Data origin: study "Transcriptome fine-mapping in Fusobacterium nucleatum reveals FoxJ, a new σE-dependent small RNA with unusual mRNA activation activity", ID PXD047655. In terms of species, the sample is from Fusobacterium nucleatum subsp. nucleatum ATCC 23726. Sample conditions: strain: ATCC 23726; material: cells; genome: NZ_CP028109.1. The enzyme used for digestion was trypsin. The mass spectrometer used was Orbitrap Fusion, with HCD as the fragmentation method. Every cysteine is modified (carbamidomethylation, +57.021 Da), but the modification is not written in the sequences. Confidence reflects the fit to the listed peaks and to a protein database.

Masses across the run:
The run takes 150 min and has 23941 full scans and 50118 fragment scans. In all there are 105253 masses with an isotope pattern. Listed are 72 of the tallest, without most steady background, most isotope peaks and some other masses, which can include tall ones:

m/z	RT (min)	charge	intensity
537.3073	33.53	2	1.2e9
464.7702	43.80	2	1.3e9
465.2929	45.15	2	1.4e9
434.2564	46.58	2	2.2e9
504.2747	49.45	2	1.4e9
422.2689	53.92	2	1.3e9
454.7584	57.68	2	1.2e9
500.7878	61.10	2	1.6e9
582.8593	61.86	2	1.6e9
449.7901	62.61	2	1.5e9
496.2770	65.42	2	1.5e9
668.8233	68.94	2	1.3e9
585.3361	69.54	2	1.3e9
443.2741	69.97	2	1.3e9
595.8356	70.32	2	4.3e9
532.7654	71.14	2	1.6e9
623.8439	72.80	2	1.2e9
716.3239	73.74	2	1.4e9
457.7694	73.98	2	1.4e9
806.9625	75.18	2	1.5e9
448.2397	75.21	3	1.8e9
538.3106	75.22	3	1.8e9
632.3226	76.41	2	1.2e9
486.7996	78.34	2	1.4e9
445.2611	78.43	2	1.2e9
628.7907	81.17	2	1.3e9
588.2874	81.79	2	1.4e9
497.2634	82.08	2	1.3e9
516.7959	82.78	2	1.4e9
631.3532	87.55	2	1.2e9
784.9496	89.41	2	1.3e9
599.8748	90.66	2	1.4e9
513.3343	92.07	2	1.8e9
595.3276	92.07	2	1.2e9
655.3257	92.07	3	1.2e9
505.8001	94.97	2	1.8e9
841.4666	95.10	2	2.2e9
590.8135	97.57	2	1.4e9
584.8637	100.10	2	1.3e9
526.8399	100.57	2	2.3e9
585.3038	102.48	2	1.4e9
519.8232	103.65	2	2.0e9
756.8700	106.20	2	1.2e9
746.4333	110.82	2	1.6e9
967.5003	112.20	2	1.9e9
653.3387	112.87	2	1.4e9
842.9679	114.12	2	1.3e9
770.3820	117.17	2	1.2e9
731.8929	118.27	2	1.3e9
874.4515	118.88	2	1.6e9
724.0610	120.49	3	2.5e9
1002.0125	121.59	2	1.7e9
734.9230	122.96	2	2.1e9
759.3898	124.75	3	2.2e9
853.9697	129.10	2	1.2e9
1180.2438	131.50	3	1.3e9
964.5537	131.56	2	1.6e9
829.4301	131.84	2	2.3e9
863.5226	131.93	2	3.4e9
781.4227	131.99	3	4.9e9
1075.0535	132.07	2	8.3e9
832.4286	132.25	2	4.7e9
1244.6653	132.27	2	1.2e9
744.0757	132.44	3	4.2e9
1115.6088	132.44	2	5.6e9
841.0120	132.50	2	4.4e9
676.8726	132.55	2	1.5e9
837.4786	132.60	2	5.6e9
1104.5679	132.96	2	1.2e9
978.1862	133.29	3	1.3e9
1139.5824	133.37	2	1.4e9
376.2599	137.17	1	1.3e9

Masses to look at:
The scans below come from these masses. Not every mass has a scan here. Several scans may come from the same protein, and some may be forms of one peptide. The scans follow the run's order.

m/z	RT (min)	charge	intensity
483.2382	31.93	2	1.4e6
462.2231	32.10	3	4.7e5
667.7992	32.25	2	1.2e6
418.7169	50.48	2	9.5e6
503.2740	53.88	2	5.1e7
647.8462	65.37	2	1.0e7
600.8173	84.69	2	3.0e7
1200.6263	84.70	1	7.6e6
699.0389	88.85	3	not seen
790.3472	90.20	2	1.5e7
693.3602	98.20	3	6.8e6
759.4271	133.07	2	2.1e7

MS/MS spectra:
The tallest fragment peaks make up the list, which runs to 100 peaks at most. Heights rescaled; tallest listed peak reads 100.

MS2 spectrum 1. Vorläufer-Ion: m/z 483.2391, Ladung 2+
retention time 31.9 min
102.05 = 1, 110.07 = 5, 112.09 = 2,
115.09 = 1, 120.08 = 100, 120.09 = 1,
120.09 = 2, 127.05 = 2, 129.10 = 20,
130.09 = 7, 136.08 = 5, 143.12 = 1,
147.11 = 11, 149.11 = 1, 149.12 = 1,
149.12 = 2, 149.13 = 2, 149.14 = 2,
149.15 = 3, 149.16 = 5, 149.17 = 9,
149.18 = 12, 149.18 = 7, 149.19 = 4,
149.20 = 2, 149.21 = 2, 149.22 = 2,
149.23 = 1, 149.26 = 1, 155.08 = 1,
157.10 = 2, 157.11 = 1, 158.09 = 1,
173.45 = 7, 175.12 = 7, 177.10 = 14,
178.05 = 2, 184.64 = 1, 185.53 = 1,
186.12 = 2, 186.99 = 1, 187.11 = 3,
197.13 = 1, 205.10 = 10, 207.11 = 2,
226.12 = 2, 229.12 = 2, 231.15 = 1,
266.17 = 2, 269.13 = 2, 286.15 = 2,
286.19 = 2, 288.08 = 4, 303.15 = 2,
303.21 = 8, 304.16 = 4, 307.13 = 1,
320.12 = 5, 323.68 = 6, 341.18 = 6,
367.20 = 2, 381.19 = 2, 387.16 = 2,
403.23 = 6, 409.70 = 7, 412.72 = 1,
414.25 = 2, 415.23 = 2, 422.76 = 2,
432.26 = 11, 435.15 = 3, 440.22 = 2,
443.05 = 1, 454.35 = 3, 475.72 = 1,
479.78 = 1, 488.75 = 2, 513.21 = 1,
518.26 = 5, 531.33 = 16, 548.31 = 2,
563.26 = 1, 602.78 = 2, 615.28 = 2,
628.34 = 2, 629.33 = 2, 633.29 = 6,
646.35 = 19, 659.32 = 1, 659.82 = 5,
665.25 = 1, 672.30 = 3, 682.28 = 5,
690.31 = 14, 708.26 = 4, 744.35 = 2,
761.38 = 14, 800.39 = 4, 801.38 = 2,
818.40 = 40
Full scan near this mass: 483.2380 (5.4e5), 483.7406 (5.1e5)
Ion assignments:
147.11: y1
303.21: y2
432.26: y3
531.33: y4
266.17: y4^2
646.35: y5
323.68: y5^2
761.38: y6
381.19: y6^2
818.40: y7
409.70: y7^2
205.10: b2
320.12: b3
435.15: b4
129.10: y1-18
130.09: y1-17
286.19: y2-17
414.25: y3-18
415.23: y3-17
628.34: y5-18
629.33: y5-17
744.35: y6-17
800.39: y7-18
801.38: y7-17
177.10: a2
229.12: VE internal
286.15: ER internal
288.08: GDD internal
102.05: immonium E
112.09: immonium R-17
120.08: immonium F
Peptide call: FGDDVERK
Probability correct: 99%
Source protein: Uncharacterized protein (HMPREF0397_1984, D5RFJ9)

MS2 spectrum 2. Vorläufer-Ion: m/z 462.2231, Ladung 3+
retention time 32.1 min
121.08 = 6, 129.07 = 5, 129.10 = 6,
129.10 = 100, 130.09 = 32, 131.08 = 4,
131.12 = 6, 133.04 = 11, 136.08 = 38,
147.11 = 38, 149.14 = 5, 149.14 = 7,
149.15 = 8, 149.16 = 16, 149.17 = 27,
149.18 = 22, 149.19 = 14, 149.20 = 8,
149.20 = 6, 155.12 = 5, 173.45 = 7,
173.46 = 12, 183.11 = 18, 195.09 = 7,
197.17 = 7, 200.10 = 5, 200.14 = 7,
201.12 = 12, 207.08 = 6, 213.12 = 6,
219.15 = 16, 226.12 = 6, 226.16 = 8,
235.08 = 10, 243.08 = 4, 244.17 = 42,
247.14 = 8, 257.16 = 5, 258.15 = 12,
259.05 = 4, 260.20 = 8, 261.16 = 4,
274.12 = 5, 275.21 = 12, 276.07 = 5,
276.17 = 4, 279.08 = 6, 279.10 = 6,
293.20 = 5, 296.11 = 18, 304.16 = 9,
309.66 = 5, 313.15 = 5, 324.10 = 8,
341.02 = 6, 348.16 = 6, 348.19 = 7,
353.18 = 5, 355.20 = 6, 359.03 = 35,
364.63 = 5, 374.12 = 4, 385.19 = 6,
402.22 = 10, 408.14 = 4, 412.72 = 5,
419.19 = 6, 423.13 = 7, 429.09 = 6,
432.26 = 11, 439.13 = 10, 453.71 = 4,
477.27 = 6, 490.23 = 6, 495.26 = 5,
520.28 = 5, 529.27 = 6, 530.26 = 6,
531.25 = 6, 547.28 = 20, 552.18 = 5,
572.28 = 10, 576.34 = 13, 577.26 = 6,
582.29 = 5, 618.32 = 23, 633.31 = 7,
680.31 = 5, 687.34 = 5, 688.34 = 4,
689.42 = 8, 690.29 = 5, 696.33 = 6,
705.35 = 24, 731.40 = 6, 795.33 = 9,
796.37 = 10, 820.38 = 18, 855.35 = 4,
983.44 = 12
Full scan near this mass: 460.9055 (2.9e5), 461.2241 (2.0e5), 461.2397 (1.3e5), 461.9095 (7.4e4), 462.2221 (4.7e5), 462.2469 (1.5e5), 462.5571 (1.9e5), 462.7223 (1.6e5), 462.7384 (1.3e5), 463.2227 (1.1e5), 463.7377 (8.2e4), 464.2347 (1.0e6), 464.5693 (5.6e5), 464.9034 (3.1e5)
Ion assignments:
147.11: y1
432.26: y3
547.28: y4
618.32: y5
309.66: y5^2
705.35: y6
353.18: y6^2
820.38: y7
983.44: y8
402.22: b3
680.31: b5
129.10: y1-18
130.09: y1-17
258.15: y2-18
529.27: y4-18
530.26: y4-17
687.34: y6-18
385.19: b3-17
439.13: CYD internal
133.04: immonium C(cam)
136.08: immonium Y
Peptide call: KLCYDSADREK
Probability correct: 99%
Source protein: Uncharacterized protein (HMPREF0397_1984, D5RFJ9)

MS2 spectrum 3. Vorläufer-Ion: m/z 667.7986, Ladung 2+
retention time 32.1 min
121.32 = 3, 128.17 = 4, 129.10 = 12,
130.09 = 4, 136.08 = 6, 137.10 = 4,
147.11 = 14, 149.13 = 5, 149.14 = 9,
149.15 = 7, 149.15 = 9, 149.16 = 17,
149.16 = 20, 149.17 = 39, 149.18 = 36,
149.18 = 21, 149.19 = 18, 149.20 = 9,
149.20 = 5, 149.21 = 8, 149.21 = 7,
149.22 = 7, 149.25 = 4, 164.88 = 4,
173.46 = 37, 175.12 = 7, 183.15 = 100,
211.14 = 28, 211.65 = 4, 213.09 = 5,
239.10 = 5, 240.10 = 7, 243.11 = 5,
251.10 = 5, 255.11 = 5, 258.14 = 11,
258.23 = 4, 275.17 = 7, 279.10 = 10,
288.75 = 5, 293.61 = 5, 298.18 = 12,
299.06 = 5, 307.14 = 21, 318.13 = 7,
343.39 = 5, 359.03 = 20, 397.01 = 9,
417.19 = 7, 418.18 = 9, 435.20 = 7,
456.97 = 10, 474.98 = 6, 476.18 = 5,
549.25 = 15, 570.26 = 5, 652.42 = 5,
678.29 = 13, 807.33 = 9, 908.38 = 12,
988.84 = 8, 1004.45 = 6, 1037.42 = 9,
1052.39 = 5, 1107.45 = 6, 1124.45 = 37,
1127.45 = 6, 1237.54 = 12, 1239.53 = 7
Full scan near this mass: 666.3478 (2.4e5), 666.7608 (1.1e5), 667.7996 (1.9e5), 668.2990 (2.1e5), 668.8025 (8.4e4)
Ion assignments:
147.11: y1
307.14: y2
435.20: y3
549.25: y4
678.29: y5
807.33: y6
908.38: y7
1037.42: y8
1124.45: y9
1237.54: y10
211.14: b2
298.18: b3
129.10: y1-18
130.09: y1-17
417.19: y3-18
418.18: y3-17
183.15: a2
318.13: SET internal
Peptide call: PLSETEENQCK
Probability correct: 99%
Source protein: Uncharacterized protein (HMPREF0397_1984, D5RFJ9)

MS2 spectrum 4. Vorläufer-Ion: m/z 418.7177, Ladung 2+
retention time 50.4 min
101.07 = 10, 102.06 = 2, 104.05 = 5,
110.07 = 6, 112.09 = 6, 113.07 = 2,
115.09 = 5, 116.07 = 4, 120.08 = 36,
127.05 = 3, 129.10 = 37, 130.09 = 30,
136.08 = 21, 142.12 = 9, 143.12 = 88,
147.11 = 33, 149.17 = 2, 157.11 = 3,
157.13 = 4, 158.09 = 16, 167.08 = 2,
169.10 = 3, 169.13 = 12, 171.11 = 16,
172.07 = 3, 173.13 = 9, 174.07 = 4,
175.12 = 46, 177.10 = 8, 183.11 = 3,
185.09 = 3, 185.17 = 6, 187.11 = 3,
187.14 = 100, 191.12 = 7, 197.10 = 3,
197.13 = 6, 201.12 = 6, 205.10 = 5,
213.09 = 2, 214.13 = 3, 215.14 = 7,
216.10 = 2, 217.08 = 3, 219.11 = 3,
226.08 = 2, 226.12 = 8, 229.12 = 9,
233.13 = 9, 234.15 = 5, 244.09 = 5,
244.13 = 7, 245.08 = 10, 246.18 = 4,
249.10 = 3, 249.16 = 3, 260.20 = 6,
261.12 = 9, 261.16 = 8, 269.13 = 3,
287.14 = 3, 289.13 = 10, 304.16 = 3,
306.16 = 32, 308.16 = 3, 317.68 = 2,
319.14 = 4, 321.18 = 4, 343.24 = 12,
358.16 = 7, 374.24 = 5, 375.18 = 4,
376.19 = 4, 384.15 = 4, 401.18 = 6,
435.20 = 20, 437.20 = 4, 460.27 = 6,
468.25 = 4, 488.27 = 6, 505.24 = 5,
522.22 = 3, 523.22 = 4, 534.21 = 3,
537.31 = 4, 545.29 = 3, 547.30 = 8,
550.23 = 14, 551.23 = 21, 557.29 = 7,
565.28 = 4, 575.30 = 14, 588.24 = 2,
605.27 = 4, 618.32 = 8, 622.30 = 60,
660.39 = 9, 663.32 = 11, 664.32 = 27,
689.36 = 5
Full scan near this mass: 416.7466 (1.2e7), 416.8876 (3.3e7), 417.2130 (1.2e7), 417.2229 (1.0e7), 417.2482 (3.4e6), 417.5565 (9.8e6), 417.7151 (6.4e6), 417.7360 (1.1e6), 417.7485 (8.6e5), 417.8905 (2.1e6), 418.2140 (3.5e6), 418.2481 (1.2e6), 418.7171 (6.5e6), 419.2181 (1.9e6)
Ion assignments:
175.12: y1
304.16: y2
565.28: y4
622.30: y5
215.14: b2
157.11: y1-18
158.09: y1-17
287.14: y2-17
401.18: y3-17
605.27: y5-17
197.13: b2-18
187.14: a2
319.14: GFN internal
102.06: immonium E
112.09: immonium R-17
120.08: immonium F
Peptide call: TIGFNER
Probability correct: 90%
Source protein: Uncharacterized protein (HMPREF0397_1984, D5RFJ9)

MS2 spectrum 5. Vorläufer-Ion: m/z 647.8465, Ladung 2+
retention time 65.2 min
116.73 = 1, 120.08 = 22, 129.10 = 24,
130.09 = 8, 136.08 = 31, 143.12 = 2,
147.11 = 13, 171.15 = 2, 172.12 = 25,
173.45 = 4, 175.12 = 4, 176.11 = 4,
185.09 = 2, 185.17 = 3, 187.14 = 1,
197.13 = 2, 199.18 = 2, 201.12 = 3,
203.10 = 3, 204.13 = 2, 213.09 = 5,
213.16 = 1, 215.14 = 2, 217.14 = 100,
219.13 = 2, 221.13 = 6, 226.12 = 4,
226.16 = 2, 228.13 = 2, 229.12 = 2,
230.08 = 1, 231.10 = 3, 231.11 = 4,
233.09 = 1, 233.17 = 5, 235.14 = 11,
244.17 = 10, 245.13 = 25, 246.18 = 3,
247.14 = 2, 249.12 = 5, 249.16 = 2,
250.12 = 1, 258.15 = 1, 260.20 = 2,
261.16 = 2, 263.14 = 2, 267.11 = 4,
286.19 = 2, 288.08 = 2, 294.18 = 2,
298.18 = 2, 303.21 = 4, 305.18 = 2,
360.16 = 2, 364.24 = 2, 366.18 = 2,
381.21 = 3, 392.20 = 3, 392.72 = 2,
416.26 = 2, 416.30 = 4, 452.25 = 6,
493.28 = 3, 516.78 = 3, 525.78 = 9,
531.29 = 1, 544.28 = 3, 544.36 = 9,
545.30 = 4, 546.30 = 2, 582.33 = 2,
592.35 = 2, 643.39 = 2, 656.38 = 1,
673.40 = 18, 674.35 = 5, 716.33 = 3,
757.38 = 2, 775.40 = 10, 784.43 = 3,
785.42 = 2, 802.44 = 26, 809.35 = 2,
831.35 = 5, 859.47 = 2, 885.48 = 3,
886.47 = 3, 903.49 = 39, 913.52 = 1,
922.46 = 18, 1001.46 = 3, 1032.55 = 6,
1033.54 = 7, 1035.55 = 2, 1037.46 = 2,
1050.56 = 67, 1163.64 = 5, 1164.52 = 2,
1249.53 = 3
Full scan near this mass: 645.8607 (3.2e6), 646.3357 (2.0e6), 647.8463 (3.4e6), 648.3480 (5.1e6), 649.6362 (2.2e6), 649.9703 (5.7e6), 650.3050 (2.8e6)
Ion assignments:
147.11: y1
303.21: y2
416.30: y3
544.36: y4
673.40: y5
802.44: y6
903.49: y7
452.25: y7^2
1050.56: y8
525.78: y8^2
1163.64: y9
582.33: y9^2
245.13: b2
392.20: b3
129.10: y1-18
130.09: y1-17
286.19: y2-17
656.38: y5-17
784.43: y6-18
785.42: y6-17
392.72: y6-18^2
885.48: y7-18
886.47: y7-17
1032.55: y8-18
1033.54: y8-17
516.78: y8-18^2
217.14: a2
203.10: TE-28 internal
213.09: TE-18 internal
221.13: FT-28 internal
231.10: TE internal
231.11: FT-18 internal
233.17: IF-28 internal
249.12: FT internal
261.16: IF internal
120.08: immonium F
Peptide call: MIFTEEQLRK
Probability correct: 99%
Source protein: Uncharacterized protein (HMPREF0397_1984, D5RFJ9)

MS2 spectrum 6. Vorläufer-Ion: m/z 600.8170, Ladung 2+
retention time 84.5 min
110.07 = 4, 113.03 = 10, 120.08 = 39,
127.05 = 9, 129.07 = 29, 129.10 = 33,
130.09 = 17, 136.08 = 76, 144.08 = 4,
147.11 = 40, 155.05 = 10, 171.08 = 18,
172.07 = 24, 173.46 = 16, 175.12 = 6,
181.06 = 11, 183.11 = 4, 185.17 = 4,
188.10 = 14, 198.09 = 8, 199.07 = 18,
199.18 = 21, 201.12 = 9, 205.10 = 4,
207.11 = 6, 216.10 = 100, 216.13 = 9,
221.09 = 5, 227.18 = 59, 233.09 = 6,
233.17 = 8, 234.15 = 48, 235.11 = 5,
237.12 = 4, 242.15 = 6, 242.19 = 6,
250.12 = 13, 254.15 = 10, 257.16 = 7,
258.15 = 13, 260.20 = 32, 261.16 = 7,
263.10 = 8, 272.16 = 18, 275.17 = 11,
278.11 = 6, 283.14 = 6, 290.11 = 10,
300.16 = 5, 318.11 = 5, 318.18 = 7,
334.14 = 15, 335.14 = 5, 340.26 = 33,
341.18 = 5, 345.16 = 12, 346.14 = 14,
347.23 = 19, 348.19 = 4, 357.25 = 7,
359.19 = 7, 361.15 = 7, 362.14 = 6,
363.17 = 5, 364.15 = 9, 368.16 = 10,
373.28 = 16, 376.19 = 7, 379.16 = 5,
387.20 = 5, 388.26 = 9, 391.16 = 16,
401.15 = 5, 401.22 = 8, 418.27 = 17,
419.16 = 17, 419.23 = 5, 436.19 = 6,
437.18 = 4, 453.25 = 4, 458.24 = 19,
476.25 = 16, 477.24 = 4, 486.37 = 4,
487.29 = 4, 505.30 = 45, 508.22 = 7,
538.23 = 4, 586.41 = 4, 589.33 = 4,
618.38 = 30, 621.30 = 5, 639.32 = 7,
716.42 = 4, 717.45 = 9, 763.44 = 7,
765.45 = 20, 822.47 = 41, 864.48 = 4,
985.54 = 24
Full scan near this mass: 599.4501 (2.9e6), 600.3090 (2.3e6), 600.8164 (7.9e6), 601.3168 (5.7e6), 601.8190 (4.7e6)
Ion assignments:
147.11: y1
234.15: y2
347.23: y3
418.27: y4
505.30: y5
618.38: y6
765.45: y7
822.47: y8
985.54: y9
216.10: b2
379.16: b3
436.19: b4
129.10: y1-18
130.09: y1-17
216.13: y2-18
487.29: y5-18
198.09: b2-18
199.07: b2-17
361.15: b3-18
362.14: b3-17
419.16: b4-17
188.10: a2
183.11: IS-18 internal
201.12: IS internal
205.10: GF internal
221.09: YG internal
233.17: FI-28 internal
250.12: NY-28 internal
254.15: ISA-18 internal
261.16: FI internal
272.16: ISA internal
278.11: NY internal
318.18: GFI internal
348.19: FIS internal
359.19: SAIS internal
368.16: YGF internal
419.23: FISA internal
120.08: immonium F
136.08: immonium Y
Peptide call: TNYGFISAISK
Probability correct: 99%
Source protein: Uncharacterized protein (HMPREF0397_1984, D5RFJ9)
Likely interfering peptide: GNYTDFLIQK (2+, m/z 599.81): b2 172.07, y2 275.17, b3 335.14, y3 388.26, y6 763.44, y7 864.48

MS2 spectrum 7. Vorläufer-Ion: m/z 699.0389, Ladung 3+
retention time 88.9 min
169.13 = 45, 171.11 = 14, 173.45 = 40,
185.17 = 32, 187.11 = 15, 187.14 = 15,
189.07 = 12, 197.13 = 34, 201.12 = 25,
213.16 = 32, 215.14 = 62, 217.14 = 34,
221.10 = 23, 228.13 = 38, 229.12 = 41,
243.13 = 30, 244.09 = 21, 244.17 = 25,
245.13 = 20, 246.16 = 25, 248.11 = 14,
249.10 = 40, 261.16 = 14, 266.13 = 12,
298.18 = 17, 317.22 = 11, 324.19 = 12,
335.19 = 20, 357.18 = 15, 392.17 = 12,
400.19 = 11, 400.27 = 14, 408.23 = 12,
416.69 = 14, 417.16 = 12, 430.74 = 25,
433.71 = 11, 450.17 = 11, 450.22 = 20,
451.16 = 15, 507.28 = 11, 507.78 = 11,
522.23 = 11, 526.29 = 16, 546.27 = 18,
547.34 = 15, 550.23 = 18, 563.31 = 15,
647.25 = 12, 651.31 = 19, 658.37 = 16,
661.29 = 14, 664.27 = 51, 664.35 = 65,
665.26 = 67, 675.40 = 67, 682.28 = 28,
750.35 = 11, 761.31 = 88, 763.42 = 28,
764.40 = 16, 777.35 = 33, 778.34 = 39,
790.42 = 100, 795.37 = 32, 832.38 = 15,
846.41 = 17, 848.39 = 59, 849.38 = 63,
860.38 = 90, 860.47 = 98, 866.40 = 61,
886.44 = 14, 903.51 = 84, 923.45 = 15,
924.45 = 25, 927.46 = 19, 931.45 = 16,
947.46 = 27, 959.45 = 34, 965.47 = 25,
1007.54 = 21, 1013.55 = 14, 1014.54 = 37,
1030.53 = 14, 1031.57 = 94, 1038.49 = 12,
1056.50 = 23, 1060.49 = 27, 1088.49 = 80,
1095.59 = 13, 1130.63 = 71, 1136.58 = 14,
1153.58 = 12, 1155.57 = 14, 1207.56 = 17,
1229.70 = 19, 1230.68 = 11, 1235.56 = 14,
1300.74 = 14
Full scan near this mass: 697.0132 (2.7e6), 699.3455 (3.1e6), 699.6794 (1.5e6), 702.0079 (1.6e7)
Ion assignments:
244.17: y2
400.27: y3
547.34: y4
675.40: y5
790.42: y6
903.51: y7
1031.57: y8
1130.63: y9
1229.70: y10
1300.74: y11
266.13: b2
682.28: b6
795.37: b7
866.40: b8
433.71: b8^2
965.47: b9
658.37: y5-17
1013.55: y8-18
1014.54: y8-17
507.28: y8-18^2
507.78: y8-17^2
248.11: b2-18
249.10: b2-17
450.17: b4-18
451.16: b4-17
550.23: b5-17
664.27: b6-18
665.26: b6-17
777.35: b7-18
778.34: b7-17
848.39: b8-18
849.38: b8-17
947.46: b9-18
171.11: AV internal
201.12: DI-28 internal
228.13: VQ internal
229.12: DI internal
244.09: DQ internal
357.18: QID internal
417.16: SDVD internal
Peptide call: QHSDVDIAVVQIDQFRPK
Probability correct: 99%
Source protein: Uncharacterized protein (HMPREF0397_1984, D5RFJ9)
Likely interfering peptide: SDDRTGEVVEFPVTLDTSK (3+, m/z 699.01): y3 335.19, y4 450.22, y5 563.31, y6 664.35, b7 761.31, y7 763.42, b8 860.38, y8 860.47, b9 959.45, y9 1007.54, b10 1088.49, y10 1136.58, b11 1235.56

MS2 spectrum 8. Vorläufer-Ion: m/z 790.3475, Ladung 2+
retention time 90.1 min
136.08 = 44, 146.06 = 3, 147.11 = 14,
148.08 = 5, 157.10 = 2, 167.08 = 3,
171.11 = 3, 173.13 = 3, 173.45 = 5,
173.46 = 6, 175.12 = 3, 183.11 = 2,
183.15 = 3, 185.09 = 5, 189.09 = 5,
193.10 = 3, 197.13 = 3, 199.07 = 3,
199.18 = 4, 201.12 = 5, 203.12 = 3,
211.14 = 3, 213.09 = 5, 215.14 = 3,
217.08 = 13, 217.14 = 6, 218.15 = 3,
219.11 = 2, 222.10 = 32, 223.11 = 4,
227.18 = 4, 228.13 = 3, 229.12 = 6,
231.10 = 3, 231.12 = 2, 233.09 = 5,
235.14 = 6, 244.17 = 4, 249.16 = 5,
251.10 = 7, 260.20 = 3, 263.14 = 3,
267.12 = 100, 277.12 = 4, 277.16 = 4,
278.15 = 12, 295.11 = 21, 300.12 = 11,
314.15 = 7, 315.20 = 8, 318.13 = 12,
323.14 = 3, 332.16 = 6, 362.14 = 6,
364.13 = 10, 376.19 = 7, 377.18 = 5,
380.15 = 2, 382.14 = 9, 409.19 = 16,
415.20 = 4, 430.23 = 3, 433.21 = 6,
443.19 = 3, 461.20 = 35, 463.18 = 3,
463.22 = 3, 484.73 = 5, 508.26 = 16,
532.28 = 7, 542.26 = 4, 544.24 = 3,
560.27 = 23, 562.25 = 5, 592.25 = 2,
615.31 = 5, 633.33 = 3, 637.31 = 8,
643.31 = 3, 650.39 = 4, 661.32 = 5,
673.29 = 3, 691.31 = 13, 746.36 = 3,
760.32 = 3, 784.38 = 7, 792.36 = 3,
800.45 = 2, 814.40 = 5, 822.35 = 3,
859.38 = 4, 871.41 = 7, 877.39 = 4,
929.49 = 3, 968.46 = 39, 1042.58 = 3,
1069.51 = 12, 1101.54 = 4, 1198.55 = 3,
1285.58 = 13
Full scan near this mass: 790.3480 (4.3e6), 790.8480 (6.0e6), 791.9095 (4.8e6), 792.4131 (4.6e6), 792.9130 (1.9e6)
Ion assignments:
147.11: y1
278.15: y2
409.19: y3
508.26: y4
637.31: y5
784.38: y6
871.41: y7
968.46: y8
484.73: y8^2
1069.51: y9
1198.55: y10
1285.58: y11
295.11: b2
382.14: b3
364.13: b3-18
267.12: a2
157.10: PS-28 internal
167.08: PS-18 internal
185.09: PS internal
189.09: SE-28 internal
199.07: SE-18 internal
201.12: EV-28 internal
213.09: ET-18 internal
217.08: SE internal
223.11: YS-28 internal
229.12: EV internal
231.10: ET internal
231.12: VM internal
233.09: YS-18 internal
251.10: YS internal
277.12: FE internal
300.12: SET-18 internal
314.15: PSF-18 internal
318.13: SET internal
332.16: PSF internal
362.14: YSE-18 internal
376.19: FEV internal
380.15: YSE internal
433.21: TPSF internal
461.20: PSFE internal
463.22: SFEV internal
560.27: PSFEV internal
691.31: PSFEVM internal
136.08: immonium Y
Peptide call: MYSETPSFEVMMK
Probability correct: 99%
Source protein: Uncharacterized protein (HMPREF0397_1984, D5RFJ9)

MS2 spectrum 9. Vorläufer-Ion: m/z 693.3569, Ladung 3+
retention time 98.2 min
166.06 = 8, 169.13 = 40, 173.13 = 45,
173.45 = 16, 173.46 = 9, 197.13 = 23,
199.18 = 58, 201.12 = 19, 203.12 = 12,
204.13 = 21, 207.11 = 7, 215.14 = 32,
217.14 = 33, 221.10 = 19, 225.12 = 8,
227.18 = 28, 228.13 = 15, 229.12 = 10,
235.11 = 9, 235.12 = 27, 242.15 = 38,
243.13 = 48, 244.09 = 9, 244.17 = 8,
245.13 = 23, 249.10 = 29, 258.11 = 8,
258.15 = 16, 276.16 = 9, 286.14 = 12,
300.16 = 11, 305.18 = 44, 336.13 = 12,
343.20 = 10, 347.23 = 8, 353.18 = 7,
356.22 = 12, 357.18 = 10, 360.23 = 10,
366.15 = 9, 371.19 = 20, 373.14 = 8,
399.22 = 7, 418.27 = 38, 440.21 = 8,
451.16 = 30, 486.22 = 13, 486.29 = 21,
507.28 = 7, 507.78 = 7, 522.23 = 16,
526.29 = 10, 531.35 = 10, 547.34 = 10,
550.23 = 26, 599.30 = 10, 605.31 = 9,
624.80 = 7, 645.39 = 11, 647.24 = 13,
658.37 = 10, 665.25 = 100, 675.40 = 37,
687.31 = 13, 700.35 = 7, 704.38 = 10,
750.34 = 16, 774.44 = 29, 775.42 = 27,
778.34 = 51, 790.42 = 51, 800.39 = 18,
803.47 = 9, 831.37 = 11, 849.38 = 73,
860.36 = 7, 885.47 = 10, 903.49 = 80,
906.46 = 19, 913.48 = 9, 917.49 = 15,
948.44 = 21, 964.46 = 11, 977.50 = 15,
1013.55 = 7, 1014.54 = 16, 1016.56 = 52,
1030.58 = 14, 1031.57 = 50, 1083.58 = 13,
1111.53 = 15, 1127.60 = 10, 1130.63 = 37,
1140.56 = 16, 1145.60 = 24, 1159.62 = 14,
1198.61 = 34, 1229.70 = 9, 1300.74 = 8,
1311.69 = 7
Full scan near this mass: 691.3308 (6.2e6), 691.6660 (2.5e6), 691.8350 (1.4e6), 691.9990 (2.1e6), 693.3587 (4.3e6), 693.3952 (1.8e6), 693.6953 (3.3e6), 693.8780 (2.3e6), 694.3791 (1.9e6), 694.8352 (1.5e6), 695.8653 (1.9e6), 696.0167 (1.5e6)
Against scan 7, the neutral mass is about 17.05 Da lighter. The peaks in common include scan 7's y2, y4, y5, y6, y8, y9, y10 and y11. Moved by the same mass: scan 7's b8 to 849.38, b9 to 948.44.
Ion assignments:
244.17: y2
547.34: y4
675.40: y5
790.42: y6
1031.57: y8
1130.63: y9
1229.70: y10
1300.74: y11
249.10: b2
336.13: b3
451.16: b4
550.23: b5
665.25: b6
778.34: b7
849.38: b8
948.44: b9
658.37: y5-17
1013.55: y8-18
1014.54: y8-17
507.28: y8-18^2
507.78: y8-17^2
647.24: b6-18
831.37: b8-18
221.10: a2
522.23: a5
750.34: a7
300.16: DIA internal
357.18: QID internal
399.22: VDIA internal
Peptide call: (pyro)-QHSDVDIAVVQIDQFRPK
Probability correct: 90%
Source protein: Uncharacterized protein (HMPREF0397_1984, D5RFJ9)
Likely interfering peptide: ILEIDSELINVK (2+, m/z 693.40): b2 227.18, b3 356.22, y3 360.23, y8 917.49, y9 1030.58, y10 1159.62

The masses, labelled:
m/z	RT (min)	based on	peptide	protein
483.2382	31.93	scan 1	FGDDVERK	Uncharacterized protein (D5RFJ9)
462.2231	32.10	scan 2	KLCYDSADREK	Uncharacterized protein (D5RFJ9)
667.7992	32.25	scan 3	PLSETEENQCK	Uncharacterized protein (D5RFJ9)
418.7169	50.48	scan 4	TIGFNER	Uncharacterized protein (D5RFJ9)
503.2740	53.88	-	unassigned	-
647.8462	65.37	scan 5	MIFTEEQLRK	Uncharacterized protein (D5RFJ9)
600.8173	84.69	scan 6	TNYGFISAISK	Uncharacterized protein (D5RFJ9)
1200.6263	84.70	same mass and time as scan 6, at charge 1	TNYGFISAISK	Uncharacterized protein (D5RFJ9)
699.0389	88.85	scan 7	QHSDVDIAVVQIDQFRPK	Uncharacterized protein (D5RFJ9)
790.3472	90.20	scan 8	MYSETPSFEVMMK	Uncharacterized protein (D5RFJ9)
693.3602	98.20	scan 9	(pyro)-QHSDVDIAVVQIDQFRPK	Uncharacterized protein (D5RFJ9)
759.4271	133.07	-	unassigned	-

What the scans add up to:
- Scans 1, 2, 3, 4, 5, 6, 7, 8 and 9: 8 peptides of Uncharacterized protein (HMPREF0397_1984, D5RFJ9). These scans cover residues 1-10, 14-24, 36-42, 48-60, 83-100, 108-118, 134-141 and 291-301 of its 318 residues.